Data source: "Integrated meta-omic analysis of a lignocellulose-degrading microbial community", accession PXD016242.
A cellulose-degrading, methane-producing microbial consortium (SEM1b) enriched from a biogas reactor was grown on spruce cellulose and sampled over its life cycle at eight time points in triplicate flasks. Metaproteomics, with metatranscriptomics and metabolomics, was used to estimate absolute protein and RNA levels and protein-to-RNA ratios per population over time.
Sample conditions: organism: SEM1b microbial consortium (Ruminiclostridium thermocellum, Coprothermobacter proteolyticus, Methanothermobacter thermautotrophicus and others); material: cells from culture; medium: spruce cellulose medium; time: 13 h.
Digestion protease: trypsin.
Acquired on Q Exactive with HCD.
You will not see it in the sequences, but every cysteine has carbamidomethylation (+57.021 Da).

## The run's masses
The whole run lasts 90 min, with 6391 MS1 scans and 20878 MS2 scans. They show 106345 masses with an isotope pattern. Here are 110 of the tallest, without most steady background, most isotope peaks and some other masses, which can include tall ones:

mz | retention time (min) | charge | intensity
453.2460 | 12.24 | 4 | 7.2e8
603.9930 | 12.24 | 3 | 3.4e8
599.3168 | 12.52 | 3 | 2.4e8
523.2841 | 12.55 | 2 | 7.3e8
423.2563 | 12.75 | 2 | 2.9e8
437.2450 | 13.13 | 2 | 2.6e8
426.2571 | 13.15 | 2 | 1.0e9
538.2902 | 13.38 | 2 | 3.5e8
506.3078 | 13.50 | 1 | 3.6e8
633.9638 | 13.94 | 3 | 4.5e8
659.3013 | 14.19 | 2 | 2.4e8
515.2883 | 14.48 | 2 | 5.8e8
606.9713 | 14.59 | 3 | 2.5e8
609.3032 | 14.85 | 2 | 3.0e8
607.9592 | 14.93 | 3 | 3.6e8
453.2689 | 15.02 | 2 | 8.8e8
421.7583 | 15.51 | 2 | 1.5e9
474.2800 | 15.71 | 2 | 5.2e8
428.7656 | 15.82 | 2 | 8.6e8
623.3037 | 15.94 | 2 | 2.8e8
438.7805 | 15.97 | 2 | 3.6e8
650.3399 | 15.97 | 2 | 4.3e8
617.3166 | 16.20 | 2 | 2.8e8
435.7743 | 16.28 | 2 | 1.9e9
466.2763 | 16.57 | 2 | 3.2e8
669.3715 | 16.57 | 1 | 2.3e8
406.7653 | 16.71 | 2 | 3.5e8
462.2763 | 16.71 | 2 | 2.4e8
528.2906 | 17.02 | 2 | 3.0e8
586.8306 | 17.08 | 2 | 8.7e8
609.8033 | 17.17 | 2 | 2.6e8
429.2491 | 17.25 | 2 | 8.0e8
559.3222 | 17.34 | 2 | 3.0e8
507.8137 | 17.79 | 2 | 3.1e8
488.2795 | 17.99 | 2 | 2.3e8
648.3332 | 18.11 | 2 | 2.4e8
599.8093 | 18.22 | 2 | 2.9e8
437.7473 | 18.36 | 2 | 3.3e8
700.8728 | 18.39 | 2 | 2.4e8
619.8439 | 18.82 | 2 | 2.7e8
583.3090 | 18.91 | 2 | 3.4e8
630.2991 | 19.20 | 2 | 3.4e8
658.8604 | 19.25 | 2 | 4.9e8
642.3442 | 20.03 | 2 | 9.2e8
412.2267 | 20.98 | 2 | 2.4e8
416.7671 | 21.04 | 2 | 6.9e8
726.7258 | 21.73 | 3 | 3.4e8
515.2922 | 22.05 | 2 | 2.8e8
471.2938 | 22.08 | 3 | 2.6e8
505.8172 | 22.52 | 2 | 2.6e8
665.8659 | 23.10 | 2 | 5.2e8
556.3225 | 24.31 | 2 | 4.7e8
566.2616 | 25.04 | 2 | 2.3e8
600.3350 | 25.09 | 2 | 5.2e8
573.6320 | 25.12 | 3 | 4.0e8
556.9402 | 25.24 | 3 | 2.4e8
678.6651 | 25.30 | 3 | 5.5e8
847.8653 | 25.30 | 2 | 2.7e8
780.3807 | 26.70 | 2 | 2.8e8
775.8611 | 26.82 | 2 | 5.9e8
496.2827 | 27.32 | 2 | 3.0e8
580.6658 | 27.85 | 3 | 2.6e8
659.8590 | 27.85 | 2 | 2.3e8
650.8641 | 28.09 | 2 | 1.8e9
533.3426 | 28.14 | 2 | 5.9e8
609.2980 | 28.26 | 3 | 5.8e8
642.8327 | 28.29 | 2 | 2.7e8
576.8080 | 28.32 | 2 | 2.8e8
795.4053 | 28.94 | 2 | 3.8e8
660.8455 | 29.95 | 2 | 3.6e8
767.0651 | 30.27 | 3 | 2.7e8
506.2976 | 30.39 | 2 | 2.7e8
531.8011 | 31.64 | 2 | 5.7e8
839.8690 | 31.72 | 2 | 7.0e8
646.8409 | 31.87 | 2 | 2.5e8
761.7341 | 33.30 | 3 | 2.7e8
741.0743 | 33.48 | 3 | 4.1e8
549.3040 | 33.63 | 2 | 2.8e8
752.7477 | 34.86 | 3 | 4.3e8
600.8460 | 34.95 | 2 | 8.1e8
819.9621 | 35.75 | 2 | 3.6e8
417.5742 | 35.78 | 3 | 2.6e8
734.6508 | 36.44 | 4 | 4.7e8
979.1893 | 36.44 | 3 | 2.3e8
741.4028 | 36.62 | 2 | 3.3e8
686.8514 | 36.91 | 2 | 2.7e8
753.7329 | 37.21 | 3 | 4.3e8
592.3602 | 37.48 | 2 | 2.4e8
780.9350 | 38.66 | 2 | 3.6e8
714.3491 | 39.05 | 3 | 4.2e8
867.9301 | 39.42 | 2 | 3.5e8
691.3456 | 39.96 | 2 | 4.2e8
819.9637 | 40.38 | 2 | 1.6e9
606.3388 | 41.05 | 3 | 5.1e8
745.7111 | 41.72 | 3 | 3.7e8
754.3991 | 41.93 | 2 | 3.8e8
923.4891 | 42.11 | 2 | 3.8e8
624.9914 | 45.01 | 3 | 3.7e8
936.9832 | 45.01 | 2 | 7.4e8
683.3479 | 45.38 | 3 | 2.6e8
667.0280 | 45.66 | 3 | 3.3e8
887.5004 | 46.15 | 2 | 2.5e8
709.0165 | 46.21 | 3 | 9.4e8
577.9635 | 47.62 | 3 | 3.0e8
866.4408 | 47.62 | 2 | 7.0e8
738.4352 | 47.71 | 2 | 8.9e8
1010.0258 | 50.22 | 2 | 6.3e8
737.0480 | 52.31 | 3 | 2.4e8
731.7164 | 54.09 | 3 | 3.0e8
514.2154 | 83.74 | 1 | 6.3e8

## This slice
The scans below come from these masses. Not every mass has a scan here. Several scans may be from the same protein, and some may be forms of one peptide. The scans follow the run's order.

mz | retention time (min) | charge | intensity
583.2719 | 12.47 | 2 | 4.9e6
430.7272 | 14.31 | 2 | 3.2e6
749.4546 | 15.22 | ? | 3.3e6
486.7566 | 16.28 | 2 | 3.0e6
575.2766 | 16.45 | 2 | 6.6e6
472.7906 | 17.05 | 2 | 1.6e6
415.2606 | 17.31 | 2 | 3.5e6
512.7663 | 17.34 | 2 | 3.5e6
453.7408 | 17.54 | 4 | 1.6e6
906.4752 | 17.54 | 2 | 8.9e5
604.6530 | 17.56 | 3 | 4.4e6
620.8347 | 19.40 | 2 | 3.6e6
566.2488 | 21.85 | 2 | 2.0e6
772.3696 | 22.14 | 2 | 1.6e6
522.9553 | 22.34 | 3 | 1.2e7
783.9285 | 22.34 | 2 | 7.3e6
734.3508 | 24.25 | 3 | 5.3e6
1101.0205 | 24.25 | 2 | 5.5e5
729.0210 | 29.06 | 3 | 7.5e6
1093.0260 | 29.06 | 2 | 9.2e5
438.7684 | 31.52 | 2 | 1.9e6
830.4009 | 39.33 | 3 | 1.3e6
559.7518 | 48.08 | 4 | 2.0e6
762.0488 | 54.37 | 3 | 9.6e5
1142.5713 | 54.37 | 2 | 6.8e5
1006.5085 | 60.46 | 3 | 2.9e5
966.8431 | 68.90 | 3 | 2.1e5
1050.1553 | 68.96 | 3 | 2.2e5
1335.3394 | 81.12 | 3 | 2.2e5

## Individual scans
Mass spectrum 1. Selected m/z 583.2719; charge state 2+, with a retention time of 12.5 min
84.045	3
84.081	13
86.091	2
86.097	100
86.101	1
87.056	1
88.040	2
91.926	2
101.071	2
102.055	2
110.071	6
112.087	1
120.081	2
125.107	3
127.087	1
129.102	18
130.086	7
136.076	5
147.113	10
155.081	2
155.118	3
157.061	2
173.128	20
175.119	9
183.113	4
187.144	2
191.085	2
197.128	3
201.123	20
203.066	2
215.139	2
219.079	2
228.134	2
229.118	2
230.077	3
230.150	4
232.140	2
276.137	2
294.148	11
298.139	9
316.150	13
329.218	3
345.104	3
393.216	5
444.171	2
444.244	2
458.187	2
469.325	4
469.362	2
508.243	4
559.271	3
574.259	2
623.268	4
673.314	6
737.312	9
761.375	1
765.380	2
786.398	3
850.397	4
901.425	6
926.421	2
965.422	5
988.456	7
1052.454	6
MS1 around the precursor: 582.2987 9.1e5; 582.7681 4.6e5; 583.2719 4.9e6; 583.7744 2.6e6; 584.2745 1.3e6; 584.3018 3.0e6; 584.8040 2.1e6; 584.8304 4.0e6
Suggested sequence: LSDLNDDVM[Oxidation]K - 0.75; or ISDLNDDVM[Oxidation]K - 0.25
The I/L forms fit the peaks equally well.
Assignments (best match): Imm-K-NH3 84.08, Imm-L/I 86.10, Imm-N 87.06, Imm-D 88.04, y1-H2O+ 129.10, y1-NH3+ 130.09, y1+ 147.11, a2+ 173.13, b2-H2O+ 183.11, b2+ 201.12, SD internal 203.07, LN internal 228.13, DL internal 229.12, ND internal 230.08, y2-CH4SO+ 230.15, y2-H2O+ 276.14, y2+ 294.15, b3-H2O+ 298.14, b3+ 316.15, y3-CH4SO+ 329.22, NDD internal 345.10, y3+ 393.22, NDDV internal 444.17, y4-CH4SO+ 444.24, DLND internal 458.19, y4+ 508.24, y5-CH4SO+ 559.27, y5+ 623.27, y6-CH4SO+ 673.31, y6+ 737.31, y7-CH4SO+ 786.40, y7+ 850.40, y8-CH4SO+ 901.43, y8+ 965.42, y9-CH4SO+ 988.46, y9+ 1052.45

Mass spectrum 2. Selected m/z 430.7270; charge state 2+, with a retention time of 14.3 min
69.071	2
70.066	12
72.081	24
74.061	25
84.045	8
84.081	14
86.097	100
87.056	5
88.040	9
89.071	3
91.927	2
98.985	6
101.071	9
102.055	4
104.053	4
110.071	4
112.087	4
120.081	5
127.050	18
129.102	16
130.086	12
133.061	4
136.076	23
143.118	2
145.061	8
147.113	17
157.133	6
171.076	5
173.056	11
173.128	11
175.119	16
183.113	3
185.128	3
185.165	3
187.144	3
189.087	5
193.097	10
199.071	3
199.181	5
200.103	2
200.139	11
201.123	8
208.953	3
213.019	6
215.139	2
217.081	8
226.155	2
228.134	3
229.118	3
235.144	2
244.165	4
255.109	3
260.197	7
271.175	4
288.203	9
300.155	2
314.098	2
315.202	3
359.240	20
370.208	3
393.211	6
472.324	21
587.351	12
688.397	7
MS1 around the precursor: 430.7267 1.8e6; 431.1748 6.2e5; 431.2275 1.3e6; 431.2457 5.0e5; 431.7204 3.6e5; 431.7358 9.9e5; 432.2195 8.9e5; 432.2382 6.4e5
Suggested sequence: GDTDLALR - 0.95
Assignments: Imm-T 74.06, Imm-L/I 86.10, Imm-D 88.04, Imm-R-NH3 112.09, a2+ 145.06, b2+ 173.06, y1+ 175.12, y2-NH3+ 271.18, y2+ 288.20, DLA internal 300.16, y3+ 359.24, y7-H2O++ 393.21, y4+ 472.32, y5+ 587.35, y6+ 688.40

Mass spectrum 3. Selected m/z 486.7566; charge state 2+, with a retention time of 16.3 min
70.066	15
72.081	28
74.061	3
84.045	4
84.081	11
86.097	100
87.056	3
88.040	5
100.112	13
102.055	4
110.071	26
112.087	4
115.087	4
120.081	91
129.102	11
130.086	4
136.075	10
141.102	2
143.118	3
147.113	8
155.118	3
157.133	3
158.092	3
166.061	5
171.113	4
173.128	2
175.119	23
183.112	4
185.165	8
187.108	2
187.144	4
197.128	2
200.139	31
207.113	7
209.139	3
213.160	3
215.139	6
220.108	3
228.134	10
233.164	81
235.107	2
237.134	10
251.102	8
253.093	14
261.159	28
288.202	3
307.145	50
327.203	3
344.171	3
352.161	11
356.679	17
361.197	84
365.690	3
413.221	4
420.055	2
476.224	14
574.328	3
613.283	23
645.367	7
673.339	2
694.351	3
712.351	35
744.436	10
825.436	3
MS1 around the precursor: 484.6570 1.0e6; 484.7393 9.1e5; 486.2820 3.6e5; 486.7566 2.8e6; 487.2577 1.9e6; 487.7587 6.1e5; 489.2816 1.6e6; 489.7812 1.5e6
Suggested sequence: FIVHDWR - 0.99
Assignments: Imm-V 72.08, Imm-L/I 86.10, Imm-D 88.04, Imm-H 110.07, Imm-R-NH3 112.09, Imm-F 120.08, y1-NH3+ 158.09, y1+ 175.12, IV-CO internal 185.17, VH-CO internal 209.14, IV internal 213.16, a2+ 233.16, VH internal 237.13, HD internal 253.09, b2+ 261.16, y4++ 307.15, y2-NH3+ 344.17, VHD internal 352.16, y5++ 356.68, y2+ 361.20, y6++ 413.22, y3+ 476.22, y4+ 613.28, y5+ 712.35, y6+ 825.44
Probable co-eluting peptide: NIVAAGLASR, 2+, precursor 486.29. Ions: b2+ 228.13, b3+ 327.20, y6+ 574.33, y7+ 645.37, y8+ 744.44

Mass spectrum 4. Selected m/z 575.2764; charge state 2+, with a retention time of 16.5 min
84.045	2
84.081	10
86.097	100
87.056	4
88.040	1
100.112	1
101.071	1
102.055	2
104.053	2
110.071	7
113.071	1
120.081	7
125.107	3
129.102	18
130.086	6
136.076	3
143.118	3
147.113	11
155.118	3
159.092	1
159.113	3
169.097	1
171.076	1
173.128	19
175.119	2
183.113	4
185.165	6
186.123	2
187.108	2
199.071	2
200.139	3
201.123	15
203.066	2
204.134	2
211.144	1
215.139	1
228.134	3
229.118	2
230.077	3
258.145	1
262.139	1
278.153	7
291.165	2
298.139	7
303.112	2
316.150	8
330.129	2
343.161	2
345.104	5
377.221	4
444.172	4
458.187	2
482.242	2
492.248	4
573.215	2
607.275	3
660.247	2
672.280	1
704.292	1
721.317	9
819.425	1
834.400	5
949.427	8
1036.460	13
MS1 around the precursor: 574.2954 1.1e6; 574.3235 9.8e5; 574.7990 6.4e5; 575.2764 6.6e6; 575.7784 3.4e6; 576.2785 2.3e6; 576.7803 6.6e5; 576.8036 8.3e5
Suggested sequence: LSDLNDDVMK - 0.75; or ISDLNDDVMK - 0.25
The I/L forms fit the peaks equally well.
Assignments (best match): Imm-K-NH3 84.08, Imm-L/I 86.10, Imm-N 87.06, Imm-D 88.04, Imm-M 104.05, y1-H2O+ 129.10, y1-NH3+ 130.09, y1+ 147.11, a2+ 173.13, b2-H2O+ 183.11, LN-CO internal 200.14, b2+ 201.12, SD internal 203.07, LN internal 228.13, DL internal 229.12, ND internal 230.08, y2+ 278.15, b3-H2O+ 298.14, b3+ 316.15, DDV internal 330.13, DLN internal 343.16, NDD internal 345.10, y3+ 377.22, NDDV internal 444.17, DLND internal 458.19, y4+ 492.25, y5+ 607.28, y6-NH3+ 704.29, y6+ 721.32, y7+ 834.40, y8+ 949.43, y9+ 1036.46

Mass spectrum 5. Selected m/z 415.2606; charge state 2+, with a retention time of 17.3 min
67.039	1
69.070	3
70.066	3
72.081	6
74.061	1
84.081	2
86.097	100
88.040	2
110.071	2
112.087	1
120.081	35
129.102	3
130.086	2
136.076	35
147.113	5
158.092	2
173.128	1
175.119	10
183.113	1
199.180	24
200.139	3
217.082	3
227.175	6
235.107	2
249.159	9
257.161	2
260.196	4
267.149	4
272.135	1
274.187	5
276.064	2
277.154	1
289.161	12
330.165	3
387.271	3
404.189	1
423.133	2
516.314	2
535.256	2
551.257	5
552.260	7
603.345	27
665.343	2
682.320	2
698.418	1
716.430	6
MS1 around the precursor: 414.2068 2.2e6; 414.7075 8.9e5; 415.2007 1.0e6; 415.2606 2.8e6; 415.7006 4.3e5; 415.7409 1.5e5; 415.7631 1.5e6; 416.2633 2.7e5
Suggested sequence: ILSEIVR - 0.50; or LISELVR - 0.50
The I/L forms fit the peaks equally well.
Assignments (best match): Imm-V 72.08, Imm-L/I 86.10, Imm-R-NH3 112.09, y1-NH3+ 158.09, y1+ 175.12, a2+ 199.18, SE internal 217.08, b2+ 227.18, y2-NH3+ 257.16, y2+ 274.19, LSE internal 330.17, y3+ 387.27, y4+ 516.31, y5+ 603.35, y6-H2O+ 698.42, y6+ 716.43

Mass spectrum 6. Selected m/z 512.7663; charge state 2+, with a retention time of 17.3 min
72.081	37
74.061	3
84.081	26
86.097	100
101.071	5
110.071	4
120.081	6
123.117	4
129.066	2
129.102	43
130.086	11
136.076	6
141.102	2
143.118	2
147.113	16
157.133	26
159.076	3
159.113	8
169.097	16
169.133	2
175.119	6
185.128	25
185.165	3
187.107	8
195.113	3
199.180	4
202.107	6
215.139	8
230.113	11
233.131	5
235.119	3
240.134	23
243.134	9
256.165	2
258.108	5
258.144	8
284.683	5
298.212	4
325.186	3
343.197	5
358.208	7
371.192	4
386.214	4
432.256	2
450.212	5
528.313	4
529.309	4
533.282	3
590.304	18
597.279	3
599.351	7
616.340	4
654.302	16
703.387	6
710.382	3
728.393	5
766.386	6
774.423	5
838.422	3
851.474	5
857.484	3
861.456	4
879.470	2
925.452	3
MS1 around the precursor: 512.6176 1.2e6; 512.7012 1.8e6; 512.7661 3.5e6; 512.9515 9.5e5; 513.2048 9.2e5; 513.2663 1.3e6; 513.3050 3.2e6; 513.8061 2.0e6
Suggested sequence: VSALGFGAM[Oxidation]R - 0.99
Assignments: Imm-V 72.08, Imm-L/I 86.10, GA-CO internal 101.07, Imm-F 120.08, GA internal 129.07, AL-CO internal 157.13, SA internal 159.08, a2+ 159.11, b2-H2O+ 169.10, y1+ 175.12, AL internal 185.13, b2+ 187.11, b3-H2O+ 240.13, b3+ 258.14, y4-CH4SO+ 386.21, y4+ 450.21, y5-CH4SO+ 533.28, y6-CH4SO+ 590.30, y5+ 597.28, y6+ 654.30, y7-CH4SO+ 703.39, y8-CH4SO+ 774.42, y8+ 838.42, y9-CH4SO+ 861.46, y9+ 925.45

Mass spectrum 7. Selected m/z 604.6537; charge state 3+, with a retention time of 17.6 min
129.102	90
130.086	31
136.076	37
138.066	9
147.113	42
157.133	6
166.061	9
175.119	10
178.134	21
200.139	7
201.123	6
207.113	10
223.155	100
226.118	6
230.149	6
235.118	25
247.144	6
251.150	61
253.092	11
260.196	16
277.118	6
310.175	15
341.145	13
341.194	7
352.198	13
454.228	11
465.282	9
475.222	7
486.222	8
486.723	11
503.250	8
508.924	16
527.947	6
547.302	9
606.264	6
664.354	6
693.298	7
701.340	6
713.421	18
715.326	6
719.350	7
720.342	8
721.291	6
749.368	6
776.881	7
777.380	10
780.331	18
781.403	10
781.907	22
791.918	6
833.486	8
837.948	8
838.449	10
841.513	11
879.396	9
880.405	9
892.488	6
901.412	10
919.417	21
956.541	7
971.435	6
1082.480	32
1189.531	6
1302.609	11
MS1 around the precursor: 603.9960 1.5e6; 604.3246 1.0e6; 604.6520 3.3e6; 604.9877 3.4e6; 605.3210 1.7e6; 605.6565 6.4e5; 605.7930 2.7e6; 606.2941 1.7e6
Suggested sequence: HISFSFHDKPENLIK - 0.99
Assignments: y1-H2O+ 129.10, y1-NH3+ 130.09, y1+ 147.11, a2+ 223.16, b2+ 251.15, y2+ 260.20, PEN internal 341.15, PENL internal 454.23, b8++ 486.22, y9++ 547.30, y11++ 664.35, b6-H2O+ 701.34, y6+ 713.42, b6+ 719.35, b12++ 720.34, b13++ 776.88, b13++ iso1 777.38, y13++ 781.40, y14++ 837.95, y14++ iso1 838.45, y7+ 841.51, y8+ 956.54, b8+ 971.44

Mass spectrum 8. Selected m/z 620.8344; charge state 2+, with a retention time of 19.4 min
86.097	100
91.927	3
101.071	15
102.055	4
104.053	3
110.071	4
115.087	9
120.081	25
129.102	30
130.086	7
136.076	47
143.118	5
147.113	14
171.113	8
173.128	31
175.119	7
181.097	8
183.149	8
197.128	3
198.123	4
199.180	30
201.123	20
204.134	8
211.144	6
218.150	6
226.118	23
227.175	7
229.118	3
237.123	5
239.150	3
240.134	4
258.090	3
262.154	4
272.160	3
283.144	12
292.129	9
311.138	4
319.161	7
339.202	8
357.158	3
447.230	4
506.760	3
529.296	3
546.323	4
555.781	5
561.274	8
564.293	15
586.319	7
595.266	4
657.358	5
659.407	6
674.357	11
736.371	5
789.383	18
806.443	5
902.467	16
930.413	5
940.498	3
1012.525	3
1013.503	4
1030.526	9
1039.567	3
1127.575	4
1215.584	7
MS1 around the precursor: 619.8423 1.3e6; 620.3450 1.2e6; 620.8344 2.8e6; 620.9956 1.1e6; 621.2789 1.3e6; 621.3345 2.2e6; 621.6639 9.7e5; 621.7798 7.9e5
Suggested sequence: LPQIN[Deamidated]INGNTR - 0.99
Assignments: Imm-L/I 86.10, Imm-Q 101.07, y1+ 175.12, a2+ 183.15, b2+ 211.14, b3+ 339.20, y4+ 447.23, y9-H2O++ 506.76, y10-NH3++ 555.78, y5+ 561.27, y10++ 564.29, y6+ 674.36, y7+ 789.38, y8+ 902.47, y9-NH3+ 1013.50, y9+ 1030.53, y10+ 1127.58

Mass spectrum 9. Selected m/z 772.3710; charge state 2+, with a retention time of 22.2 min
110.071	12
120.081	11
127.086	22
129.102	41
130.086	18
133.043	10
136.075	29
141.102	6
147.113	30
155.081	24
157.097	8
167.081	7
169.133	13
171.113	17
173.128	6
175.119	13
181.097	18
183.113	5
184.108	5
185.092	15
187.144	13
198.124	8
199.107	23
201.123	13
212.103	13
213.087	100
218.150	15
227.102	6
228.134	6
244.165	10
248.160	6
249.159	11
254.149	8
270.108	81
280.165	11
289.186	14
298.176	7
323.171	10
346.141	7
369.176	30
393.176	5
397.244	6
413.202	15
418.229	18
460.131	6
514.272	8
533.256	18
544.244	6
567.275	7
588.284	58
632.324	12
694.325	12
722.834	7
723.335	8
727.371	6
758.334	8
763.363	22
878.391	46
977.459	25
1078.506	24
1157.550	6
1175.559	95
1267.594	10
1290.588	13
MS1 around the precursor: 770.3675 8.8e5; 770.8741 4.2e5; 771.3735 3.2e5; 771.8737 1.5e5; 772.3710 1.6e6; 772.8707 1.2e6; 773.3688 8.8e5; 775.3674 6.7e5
Suggested sequence: IYGSGNYLEGVTDR - 0.40; or SVMFGIDVVM[Oxidation]DDAK with an M+1 precursor - 0.05
The evidence is split between these peptides.
Assignments (best match): Imm-Y 136.08, y1+ 175.12, a2+ 249.16, parent-H2O++ 763.36, y12+ 1267.59

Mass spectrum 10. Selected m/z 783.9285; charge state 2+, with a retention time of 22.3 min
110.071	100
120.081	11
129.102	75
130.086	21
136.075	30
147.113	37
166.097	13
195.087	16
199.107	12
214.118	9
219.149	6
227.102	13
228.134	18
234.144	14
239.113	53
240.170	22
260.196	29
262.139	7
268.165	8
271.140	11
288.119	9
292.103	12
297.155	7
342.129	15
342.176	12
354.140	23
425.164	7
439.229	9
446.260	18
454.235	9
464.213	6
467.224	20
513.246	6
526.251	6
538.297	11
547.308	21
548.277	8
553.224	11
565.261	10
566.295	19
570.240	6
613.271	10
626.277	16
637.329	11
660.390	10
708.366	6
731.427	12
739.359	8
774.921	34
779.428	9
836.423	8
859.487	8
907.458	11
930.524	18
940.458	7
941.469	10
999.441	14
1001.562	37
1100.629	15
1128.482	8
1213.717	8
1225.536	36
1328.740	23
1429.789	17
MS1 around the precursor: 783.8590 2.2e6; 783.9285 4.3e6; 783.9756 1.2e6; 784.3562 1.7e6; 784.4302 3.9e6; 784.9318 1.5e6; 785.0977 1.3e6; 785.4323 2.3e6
Suggested sequence: HTDLVAAQALTGELK - 0.99
Assignments: Imm-H 110.07, y1-H2O+ 129.10, y1-NH3+ 130.09, y1+ 147.11, b2+ 239.11, y2+ 260.20, AAQ internal 271.14, TGE internal 288.12, AAQA internal 342.18, b3+ 354.14, a4+ 439.23, y4+ 446.26, b9++ 454.24, b4+ 467.22, a5+ 538.30, y5+ 547.31, b5-H2O+ 548.28, b5+ 566.30, b6+ 637.33, y6+ 660.39, b7+ 708.37, y7+ 731.43, parent-H2O++ 774.92, b8+ 836.42, y8+ 859.49, b9+ 907.46, y9+ 930.52, y10+ 1001.56, y11+ 1100.63, y12+ 1213.72, y13+ 1328.74, y14+ 1429.79

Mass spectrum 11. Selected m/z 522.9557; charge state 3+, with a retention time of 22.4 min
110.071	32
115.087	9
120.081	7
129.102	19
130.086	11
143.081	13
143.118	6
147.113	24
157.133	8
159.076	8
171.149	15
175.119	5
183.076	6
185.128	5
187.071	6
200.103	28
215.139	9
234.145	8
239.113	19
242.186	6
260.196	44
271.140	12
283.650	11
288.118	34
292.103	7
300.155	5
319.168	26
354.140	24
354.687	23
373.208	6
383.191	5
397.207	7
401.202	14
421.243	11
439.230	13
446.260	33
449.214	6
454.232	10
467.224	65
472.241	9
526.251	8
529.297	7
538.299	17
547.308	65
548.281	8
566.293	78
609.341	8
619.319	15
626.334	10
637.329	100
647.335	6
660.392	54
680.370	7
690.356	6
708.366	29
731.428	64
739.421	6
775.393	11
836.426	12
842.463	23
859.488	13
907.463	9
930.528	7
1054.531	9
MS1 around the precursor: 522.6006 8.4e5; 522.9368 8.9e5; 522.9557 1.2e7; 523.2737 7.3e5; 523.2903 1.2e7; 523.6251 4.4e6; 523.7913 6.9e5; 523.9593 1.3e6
The same neutral mass as scan 10, in a different charge state and at about the same time. Recurring here: scan 10's y1+, y2+, y4+, y5+, y6+, y7+, y8+ and y9+.
Suggested sequence: HTDLVAAQALTGELK - 0.99
Assignments: Imm-H 110.07, AA-CO internal 115.09, y1-H2O+ 129.10, y1-NH3+ 130.09, AA internal 143.08, y1+ 147.11, AL-CO internal 157.13, TG internal 159.08, AL internal 185.13, GE internal 187.07, AQ internal 200.10, LT internal 215.14, b2+ 239.11, y2-H2O+ 242.19, y2+ 260.20, AAQ internal 271.14, b5++ 283.65, TGE internal 288.12, GEL internal 300.16, b6++ 319.17, b3+ 354.14, b7++ 354.69, LTGE internal 401.20, y8-H2O++ 421.24, a4+ 439.23, y4+ 446.26, b4-H2O+ 449.21, b9++ 454.23, b4+ 467.22, y5-H2O+ 529.30, a5+ 538.30, y5+ 547.31, b5-H2O+ 548.28, b5+ 566.29, b6-H2O+ 619.32, b6+ 637.33, y6+ 660.39, a7+ 680.37, b7-H2O+ 690.36, b7+ 708.37, y7+ 731.43, b8+ 836.43, y8-NH3+ 842.46, y8+ 859.49, b9+ 907.46, y9+ 930.53

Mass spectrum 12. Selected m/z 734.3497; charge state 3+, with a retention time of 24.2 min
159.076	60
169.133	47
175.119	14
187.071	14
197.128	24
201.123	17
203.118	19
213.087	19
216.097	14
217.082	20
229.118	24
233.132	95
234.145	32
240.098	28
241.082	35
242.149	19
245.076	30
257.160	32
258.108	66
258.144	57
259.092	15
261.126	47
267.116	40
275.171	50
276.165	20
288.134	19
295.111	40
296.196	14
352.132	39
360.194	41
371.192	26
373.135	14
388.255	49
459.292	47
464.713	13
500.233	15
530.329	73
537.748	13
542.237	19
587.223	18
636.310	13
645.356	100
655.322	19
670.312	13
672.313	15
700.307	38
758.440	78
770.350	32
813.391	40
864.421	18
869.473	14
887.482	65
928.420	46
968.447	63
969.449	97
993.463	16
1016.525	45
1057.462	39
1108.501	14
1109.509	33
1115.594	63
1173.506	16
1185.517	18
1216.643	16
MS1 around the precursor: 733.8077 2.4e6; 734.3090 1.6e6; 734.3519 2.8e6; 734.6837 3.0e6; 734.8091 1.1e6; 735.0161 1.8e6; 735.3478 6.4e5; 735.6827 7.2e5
Suggested sequence: SAGSM[Oxidation]HLLDEQEELDAALQK - 0.99
Assignments: b2+ 159.08, DA internal 187.07, LD-CO internal 201.12, b3+ 216.10, DE-CO internal 217.08, LD internal 229.12, EQ-H2O internal 240.10, EE-H2O internal 241.08, LQ internal 242.15, DE internal 245.08, y2-H2O+ 257.16, EQ internal 258.11, y2-NH3+ 258.14, EE internal 259.09, y2+ 275.17, LDAA internal 371.19, DEQ internal 373.14, y3+ 388.26, y4+ 459.29, b9++ 464.71, QEEL internal 500.23, y5+ 530.33, b6+ 587.22, b7-CH4SO+ 636.31, y6+ 645.36, a7+ 672.31, b7+ 700.31, y7+ 758.44, b8+ 813.39, b9-CH4SO+ 864.42, y8-H2O+ 869.47, y8+ 887.48, b9+ 928.42, b10-CH4SO+ 993.46, y9+ 1016.53, b10+ 1057.46, b11+ 1185.52

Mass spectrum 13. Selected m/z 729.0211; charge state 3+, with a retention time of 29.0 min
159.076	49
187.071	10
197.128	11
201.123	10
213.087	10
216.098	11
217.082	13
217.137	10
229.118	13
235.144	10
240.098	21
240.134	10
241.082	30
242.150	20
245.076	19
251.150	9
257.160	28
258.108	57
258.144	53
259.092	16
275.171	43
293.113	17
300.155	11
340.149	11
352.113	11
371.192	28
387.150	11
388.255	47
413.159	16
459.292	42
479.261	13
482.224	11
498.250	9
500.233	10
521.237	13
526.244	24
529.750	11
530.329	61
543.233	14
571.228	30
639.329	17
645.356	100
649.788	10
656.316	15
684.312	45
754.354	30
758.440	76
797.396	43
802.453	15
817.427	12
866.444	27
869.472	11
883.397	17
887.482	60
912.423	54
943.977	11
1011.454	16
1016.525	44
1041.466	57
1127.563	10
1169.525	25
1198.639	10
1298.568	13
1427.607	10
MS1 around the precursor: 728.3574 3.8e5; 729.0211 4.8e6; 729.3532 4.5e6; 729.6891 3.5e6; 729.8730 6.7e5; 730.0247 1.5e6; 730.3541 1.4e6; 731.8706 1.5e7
Against scan 12, the neutral mass is about 15.99 Da lighter. The peaks in common include scan 12's y2+, y3+, y4+, y5+, y6+, y7+, y8+ and y9+. Moved by the same mass: that scan's b6+ to 571.23, b7+ to 684.31, b8+ to 797.40, b9+ to 912.42, b10+ to 1041.47.
Suggested sequence: SAGSMHLLDEQEELDAALQK - 0.99
Assignments: b2+ 159.08, DA internal 187.07, LD-CO internal 201.12, b3+ 216.10, DE-CO internal 217.08, LD internal 229.12, EQ-H2O internal 240.10, EE-H2O internal 241.08, LQ internal 242.15, DE internal 245.08, HL internal 251.15, y2-H2O+ 257.16, EQ internal 258.11, y2-NH3+ 258.14, EE internal 259.09, y2+ 275.17, LDA internal 300.16, LDAA internal 371.19, EQE internal 387.15, y3+ 388.26, GSMH internal 413.16, y4+ 459.29, HLLD internal 479.26, QEEL internal 500.23, b10++ 521.24, y5+ 530.33, a6+ 543.23, b6+ 571.23, y6+ 645.36, b12++ 649.79, a7+ 656.32, b7+ 684.31, y7+ 758.44, b8+ 797.40, y8-H2O+ 869.47, y8+ 887.48, b9+ 912.42, b19-NH3++ 1011.45, y9+ 1016.53, b10+ 1041.47, y10-NH3+ 1127.56, b11+ 1169.53, b12+ 1298.57, b13+ 1427.61

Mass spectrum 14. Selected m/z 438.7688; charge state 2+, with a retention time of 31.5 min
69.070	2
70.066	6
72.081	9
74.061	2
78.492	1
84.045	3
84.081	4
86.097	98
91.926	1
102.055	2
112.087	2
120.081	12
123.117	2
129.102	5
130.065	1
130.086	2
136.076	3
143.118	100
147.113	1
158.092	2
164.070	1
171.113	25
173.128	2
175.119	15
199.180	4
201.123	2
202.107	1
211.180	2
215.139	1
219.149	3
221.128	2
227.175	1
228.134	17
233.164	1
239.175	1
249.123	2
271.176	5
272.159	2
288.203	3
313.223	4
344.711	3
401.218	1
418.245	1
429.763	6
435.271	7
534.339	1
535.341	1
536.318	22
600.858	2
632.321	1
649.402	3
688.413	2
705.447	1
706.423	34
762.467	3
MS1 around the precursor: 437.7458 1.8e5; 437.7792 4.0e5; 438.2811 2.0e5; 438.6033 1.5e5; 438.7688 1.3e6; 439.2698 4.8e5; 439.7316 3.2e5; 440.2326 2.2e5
Suggested sequence: GLGLTFLR - 0.99
Assignments: Imm-T 74.06, Imm-L/I 86.10, Imm-R-NH3 112.09, Imm-F 120.08, a2+ 143.12, y1-NH3+ 158.09, b2+ 171.11, y1+ 175.12, LT internal 215.14, TF-CO internal 221.13, b3+ 228.13, TF internal 249.12, y2-NH3+ 271.18, GLT internal 272.16, y2+ 288.20, y6-H2O++ 344.71, y3-NH3+ 418.25, parent-H2O++ 429.76, y3+ 435.27, y4+ 536.32, y5+ 649.40, y6-H2O+ 688.41, y6+ 706.42

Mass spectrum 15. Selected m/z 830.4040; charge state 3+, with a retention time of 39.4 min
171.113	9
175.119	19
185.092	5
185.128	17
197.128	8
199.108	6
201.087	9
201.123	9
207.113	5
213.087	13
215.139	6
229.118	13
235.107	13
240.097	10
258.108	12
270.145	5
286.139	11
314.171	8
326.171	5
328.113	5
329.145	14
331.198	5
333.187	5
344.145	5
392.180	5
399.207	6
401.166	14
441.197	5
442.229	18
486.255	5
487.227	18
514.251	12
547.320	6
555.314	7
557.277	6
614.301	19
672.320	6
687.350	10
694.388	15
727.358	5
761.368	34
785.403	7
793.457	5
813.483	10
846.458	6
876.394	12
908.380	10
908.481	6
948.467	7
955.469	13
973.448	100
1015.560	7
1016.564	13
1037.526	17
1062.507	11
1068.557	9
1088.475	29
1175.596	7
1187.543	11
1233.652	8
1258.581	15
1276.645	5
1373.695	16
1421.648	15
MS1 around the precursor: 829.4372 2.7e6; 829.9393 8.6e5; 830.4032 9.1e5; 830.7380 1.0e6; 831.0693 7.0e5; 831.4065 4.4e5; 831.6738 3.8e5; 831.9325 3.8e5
Suggested sequence: IAEQIGDIDIYAVDPDFGSASHR - 0.99
Assignments: IG internal 171.11, y1+ 175.12, DP-CO internal 185.09, b2+ 185.13, AE internal 201.09, DI-CO internal 201.12, YA-CO internal 207.11, DP internal 213.09, DI internal 229.12, YA internal 235.11, EQ-H2O internal 240.10, EQ internal 258.11, IGD internal 286.14, b3+ 314.17, DPD internal 328.11, AEQ internal 329.15, DID internal 344.15, DIY internal 392.18, y3+ 399.21, GDID internal 401.17, b4+ 442.23, y9++ 487.23, b5+ 555.31, y5+ 557.28, y6+ 614.30, b7+ 727.36, y7+ 761.37, y8+ 876.39, b9+ 955.47, y9+ 973.45, b10+ 1068.56, y10+ 1088.48, y11+ 1187.54, y12+ 1258.58, y13+ 1421.65

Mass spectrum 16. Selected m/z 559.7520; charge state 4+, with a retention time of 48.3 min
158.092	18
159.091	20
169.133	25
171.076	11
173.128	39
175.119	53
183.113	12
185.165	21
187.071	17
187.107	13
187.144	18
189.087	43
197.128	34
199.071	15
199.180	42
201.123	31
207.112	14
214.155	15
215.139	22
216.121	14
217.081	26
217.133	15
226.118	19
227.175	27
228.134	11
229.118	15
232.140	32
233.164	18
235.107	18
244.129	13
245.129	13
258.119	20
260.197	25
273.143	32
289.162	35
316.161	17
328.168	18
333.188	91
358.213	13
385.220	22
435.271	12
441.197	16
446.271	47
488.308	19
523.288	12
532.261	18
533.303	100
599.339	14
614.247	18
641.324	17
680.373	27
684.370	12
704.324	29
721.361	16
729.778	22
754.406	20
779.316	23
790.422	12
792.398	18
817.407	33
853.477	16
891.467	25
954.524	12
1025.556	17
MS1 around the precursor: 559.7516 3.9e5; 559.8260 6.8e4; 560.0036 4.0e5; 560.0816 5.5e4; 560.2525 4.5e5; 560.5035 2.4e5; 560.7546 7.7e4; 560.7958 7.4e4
Suggested sequence: unidentified

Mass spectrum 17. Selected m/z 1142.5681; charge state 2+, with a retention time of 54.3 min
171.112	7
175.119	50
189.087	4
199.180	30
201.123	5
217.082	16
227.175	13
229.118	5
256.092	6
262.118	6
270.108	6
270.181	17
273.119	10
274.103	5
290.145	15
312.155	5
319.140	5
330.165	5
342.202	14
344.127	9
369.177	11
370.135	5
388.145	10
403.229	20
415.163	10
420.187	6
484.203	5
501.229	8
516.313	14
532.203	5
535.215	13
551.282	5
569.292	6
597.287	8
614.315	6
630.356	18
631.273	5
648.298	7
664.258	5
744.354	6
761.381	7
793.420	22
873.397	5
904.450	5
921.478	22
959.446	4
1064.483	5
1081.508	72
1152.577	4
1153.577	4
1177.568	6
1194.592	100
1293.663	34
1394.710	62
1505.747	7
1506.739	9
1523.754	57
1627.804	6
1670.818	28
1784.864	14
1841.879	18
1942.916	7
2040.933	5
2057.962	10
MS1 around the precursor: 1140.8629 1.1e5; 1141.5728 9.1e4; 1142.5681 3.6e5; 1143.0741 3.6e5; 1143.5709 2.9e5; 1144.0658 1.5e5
Suggested sequence: LIDTGNFETVLCQYNLLDR - 0.99
Assignments: y1+ 175.12, DT-CO internal 189.09, a2+ 199.18, TV internal 201.12, DT internal 217.08, b2+ 227.18, ID internal 229.12, DTG-H2O internal 256.09, NF internal 262.12, y2-NH3+ 273.12, DTG internal 274.10, y2+ 290.15, IDT-H2O internal 312.16, GNF internal 319.14, IDT internal 330.17, b3+ 342.20, DTGN internal 388.15, y3+ 403.23, TGNF internal 420.19, y4+ 516.31, b6-NH3+ 597.29, b6+ 614.32, y5+ 630.36, b7-NH3+ 744.35, b7+ 761.38, y6+ 793.42, b8-NH3+ 873.40, y7-NH3+ 904.45, y7+ 921.48, y8-NH3+ 1064.48, y8+ 1081.51, y9-NH3+ 1177.57, y9+ 1194.59, y10+ 1293.66, y11+ 1394.71, y12-H2O+ 1505.75, y12-H2O+ iso1 1506.74, y12+ 1523.75, y13+ 1670.82, y14+ 1784.86, y15+ 1841.88, y16+ 1942.92, y17-NH3+ 2040.93, y17+ 2057.96

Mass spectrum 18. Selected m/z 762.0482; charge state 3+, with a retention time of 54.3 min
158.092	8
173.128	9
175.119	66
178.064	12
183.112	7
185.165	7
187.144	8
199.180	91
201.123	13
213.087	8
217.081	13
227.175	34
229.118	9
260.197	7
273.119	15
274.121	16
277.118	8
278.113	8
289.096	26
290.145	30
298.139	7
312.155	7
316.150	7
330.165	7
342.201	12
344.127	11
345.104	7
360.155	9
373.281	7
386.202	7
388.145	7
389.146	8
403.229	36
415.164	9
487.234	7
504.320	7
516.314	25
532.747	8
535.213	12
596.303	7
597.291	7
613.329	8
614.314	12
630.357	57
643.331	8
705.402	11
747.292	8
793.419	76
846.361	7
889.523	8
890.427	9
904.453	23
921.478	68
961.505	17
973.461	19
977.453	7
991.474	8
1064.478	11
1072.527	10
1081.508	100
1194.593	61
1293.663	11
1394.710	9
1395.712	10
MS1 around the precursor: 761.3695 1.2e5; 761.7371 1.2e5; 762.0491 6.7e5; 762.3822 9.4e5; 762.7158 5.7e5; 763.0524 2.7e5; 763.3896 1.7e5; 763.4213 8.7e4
The same neutral mass as scan 17, at another charge and at about the same time. Recurring here: scan 17's y4+, y5+, y6+, y7+, y8+, y9+, y10+ and y11+.
Suggested sequence: LIDTGNFETVLCQYNLLDR - 0.99
Assignments: y1-NH3+ 158.09, TV-CO internal 173.13, y1+ 175.12, TV-H2O internal 183.11, a2+ 199.18, TV internal 201.12, DT internal 217.08, b2+ 227.18, ID internal 229.12, y2-NH3+ 273.12, LC internal 274.12, FE internal 277.12, YN internal 278.11, CQ internal 289.10, y2+ 290.15, IDT-H2O internal 312.16, IDT internal 330.17, b3+ 342.20, y3-NH3+ 386.20, DTGN internal 388.15, y3+ 403.23, y4+ 516.31, y8-NH3++ 532.75, b6-H2O+ 596.30, b6-NH3+ 597.29, y5-NH3+ 613.33, b6+ 614.31, y5+ 630.36, y6+ 793.42, b8+ 890.43, y7-NH3+ 904.45, y7+ 921.48, b9-H2O+ 973.46, b9+ 991.47, y8-NH3+ 1064.48, b10-H2O+ 1072.53, y8+ 1081.51, y9+ 1194.59, y10+ 1293.66, y11+ 1394.71, y11+ iso1 1395.71

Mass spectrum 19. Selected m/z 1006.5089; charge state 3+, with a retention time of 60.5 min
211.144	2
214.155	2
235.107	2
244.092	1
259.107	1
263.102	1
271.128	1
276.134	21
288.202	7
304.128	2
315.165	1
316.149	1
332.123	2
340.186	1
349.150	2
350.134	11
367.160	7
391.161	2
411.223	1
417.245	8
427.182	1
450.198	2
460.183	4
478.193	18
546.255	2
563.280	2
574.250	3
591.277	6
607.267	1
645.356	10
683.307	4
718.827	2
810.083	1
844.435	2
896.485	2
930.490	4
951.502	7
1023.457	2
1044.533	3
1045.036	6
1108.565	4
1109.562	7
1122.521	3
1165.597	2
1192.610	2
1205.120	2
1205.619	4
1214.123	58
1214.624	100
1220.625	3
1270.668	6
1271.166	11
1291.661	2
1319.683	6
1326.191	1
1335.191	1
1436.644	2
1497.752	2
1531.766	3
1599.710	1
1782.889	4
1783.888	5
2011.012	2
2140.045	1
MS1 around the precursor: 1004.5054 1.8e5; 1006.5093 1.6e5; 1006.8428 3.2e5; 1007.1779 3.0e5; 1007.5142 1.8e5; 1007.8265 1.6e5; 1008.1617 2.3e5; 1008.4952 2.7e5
Suggested sequence: SDFQIPLEADTIRPDLFEGLDLDEIR - 0.90
Assignments: IP internal 211.14, DF-CO internal 235.11, DF internal 263.10, FQ internal 276.13, y2+ 288.20, b3-H2O+ 332.12, PLE internal 340.19, b3+ 350.13, DFQ internal 391.16, PLEA internal 411.22, y3+ 417.25, a4+ 450.20, b4-H2O+ 460.18, b4+ 478.19, a5+ 563.28, b5-NH3+ 574.25, b5+ 591.28, y5+ 645.36, y14++ 844.44, y8+ 930.49, y16++ 951.50, y20++ 1165.60, y21-H2O++ 1205.12, y21-NH3++ 1205.62, y21++ 1214.12, y21++ iso1 1214.62, y22++ 1270.67, y22++ iso1 1271.17, y11+ 1319.68, y23-NH3++ 1326.19, y13+ 1531.77

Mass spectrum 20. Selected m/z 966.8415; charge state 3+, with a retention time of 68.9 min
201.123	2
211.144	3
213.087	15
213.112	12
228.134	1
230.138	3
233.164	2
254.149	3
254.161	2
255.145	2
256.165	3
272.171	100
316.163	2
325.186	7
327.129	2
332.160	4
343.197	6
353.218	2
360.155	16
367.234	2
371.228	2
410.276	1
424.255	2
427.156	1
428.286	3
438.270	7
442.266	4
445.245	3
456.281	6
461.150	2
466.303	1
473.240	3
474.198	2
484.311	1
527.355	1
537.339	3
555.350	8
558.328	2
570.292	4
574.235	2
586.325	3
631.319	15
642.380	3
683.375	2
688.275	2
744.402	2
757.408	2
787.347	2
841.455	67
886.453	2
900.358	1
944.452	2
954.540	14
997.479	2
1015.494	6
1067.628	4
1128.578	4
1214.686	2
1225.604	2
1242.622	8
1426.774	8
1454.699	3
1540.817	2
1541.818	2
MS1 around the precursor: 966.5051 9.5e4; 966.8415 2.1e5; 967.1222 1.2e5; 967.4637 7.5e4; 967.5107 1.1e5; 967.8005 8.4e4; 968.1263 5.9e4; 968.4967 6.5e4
Suggested sequence: unidentified

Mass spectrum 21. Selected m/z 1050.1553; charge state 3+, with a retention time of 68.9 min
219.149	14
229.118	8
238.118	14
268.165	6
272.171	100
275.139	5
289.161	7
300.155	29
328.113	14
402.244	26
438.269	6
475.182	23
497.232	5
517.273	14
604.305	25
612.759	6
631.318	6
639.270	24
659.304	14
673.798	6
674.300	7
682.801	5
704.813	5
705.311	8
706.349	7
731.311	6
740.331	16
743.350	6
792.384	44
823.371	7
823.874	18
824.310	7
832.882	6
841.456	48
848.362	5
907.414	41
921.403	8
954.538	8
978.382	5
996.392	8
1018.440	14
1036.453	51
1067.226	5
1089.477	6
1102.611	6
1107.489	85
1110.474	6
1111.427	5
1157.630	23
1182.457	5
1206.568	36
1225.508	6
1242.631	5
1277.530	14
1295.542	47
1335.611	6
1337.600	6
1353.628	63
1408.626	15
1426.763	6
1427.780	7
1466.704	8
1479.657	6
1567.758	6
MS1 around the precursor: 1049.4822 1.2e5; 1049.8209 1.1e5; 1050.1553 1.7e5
Suggested sequence: AIDPDFDFSDTAIATTIFVAEDSTSDINR with an M+1 precursor - 0.99
Assignments: ID internal 229.12, y2+ 289.16, b3+ 300.16, DPD internal 328.11, y3+ 402.24, DPDF internal 475.18, y4+ 517.27, y5+ 604.31, b6+ 659.30, y7+ 792.38, y8+ 907.41, b8+ 921.40, y9-H2O+ 1018.44, y9+ 1036.45, y10-H2O+ 1089.48, y10+ 1107.49, y11+ 1206.57, b12-H2O+ 1277.53, b12+ 1295.54, y12-H2O+ 1335.61, y12+ 1353.63, b13+ 1408.63, y13+ 1466.70, b14+ 1479.66, y14+ 1567.76

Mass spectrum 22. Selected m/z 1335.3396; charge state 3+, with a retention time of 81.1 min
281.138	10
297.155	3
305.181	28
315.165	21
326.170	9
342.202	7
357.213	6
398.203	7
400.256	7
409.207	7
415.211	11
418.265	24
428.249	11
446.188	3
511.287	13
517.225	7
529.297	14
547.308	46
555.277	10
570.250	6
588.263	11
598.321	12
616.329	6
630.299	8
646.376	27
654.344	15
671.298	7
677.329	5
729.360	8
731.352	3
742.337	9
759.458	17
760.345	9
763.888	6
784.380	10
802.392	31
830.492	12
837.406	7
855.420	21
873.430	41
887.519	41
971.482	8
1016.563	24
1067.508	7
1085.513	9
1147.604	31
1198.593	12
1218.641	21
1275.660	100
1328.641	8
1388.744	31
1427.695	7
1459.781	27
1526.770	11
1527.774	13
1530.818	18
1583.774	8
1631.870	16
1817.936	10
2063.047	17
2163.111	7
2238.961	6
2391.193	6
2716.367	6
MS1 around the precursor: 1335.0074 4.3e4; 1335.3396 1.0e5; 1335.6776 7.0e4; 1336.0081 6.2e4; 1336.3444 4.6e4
Suggested sequence: unidentified

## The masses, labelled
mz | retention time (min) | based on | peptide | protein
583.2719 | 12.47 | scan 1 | LSDLNDDVM[Oxidation]K (I or L uncertain) | 5,10-methenyltetrahydromethanopterin hydrogenase (A0A7J4MXQ4)
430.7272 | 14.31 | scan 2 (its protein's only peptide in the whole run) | GDTDLALR | hisS (rests on one peptide)
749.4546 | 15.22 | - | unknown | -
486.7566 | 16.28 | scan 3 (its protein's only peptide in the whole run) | FIVHDWR | LarA-like N-terminal domain-containing protein (U4QJC7) (rests on one peptide)
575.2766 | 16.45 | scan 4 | LSDLNDDVMK (I or L uncertain) | 5,10-methenyltetrahydromethanopterin hydrogenase (A0A7J4MXQ4)
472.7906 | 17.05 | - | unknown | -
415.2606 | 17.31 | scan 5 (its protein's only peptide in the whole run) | ILSEIVR (I or L uncertain) | Oxidoreductase, 2-nitropropane dioxygenase family (B5Y6H5) (rests on one peptide)
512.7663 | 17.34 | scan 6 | VSALGFGAM[Oxidation]R | Aldo/keto reductase (A3DBZ6)
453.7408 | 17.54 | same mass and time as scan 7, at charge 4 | HISFSFHDKPENLIK | Aldo/keto reductase (A3DBZ6)
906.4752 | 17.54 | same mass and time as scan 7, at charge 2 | HISFSFHDKPENLIK | Aldo/keto reductase (A3DBZ6)
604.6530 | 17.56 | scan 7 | HISFSFHDKPENLIK | Aldo/keto reductase (A3DBZ6)
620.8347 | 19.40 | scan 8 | LPQIN[Deamidated]INGNTR | Aldo/keto reductase (A3DBZ6)
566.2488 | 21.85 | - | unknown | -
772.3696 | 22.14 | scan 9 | IYGSGNYLEGVTDR (only a guess) | MTH_1426, if the peptide is right
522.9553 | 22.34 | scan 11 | HTDLVAAQALTGELK | 5,10-methenyltetrahydromethanopterin hydrogenase (A0A7J4MXQ4)
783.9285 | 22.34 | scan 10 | HTDLVAAQALTGELK | 5,10-methenyltetrahydromethanopterin hydrogenase (A0A7J4MXQ4)
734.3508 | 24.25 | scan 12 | SAGSM[Oxidation]HLLDEQEELDAALQK | 5,10-methenyltetrahydromethanopterin hydrogenase (A0A7J4MXQ4)
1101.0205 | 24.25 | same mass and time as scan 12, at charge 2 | SAGSM[Oxidation]HLLDEQEELDAALQK | 5,10-methenyltetrahydromethanopterin hydrogenase (A0A7J4MXQ4)
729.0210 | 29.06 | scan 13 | SAGSMHLLDEQEELDAALQK | 5,10-methenyltetrahydromethanopterin hydrogenase (A0A7J4MXQ4)
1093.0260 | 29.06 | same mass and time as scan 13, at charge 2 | SAGSMHLLDEQEELDAALQK | 5,10-methenyltetrahydromethanopterin hydrogenase (A0A7J4MXQ4)
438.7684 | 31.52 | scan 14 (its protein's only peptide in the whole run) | GLGLTFLR | obg (rests on one peptide)
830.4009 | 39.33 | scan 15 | IAEQIGDIDIYAVDPDFGSASHR | a variant or close relative of MTH_1426
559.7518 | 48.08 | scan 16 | unknown | -
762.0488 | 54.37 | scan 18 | LIDTGNFETVLCQYNLLDR | Aldo/keto reductase (A3DBZ6)
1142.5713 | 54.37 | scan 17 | LIDTGNFETVLCQYNLLDR | Aldo/keto reductase (A3DBZ6)
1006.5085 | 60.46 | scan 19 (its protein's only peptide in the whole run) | SDFQIPLEADTIRPDLFEGLDLDEIR | fmdC (rests on one peptide)
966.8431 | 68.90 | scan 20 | unknown | -
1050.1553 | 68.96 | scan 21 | AIDPDFDFSDTAIATTIFVAEDSTSDINR with an M+1 precursor | MTH_1426
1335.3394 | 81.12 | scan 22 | unknown | -

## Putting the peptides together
- Scans 1, 4, 10, 11, 12 and 13: 3 peptides of 5,10-methenyltetrahydromethanopterin hydrogenase (HA285_07960, A0A7J4MXQ4, Methanothermobacter thermautotrophicus). These scans cover residues 268-297 and 306-320 of its 341 residues.
- Scans 6, 7, 8, 17 and 18: 4 peptides of Aldo/keto reductase (Cthe_0236, A3DBZ6, Acetivibrio thermocellus). These scans cover residues 13-33 and 150-183 of its 376 residues.
- Scans 15 and 21: 2 peptides of UPF0284 protein MTH_1426 (MTH_1426, O27477, Methanothermobacter thermautotrophicus) or of its close relatives. Scan 9 may belong here too.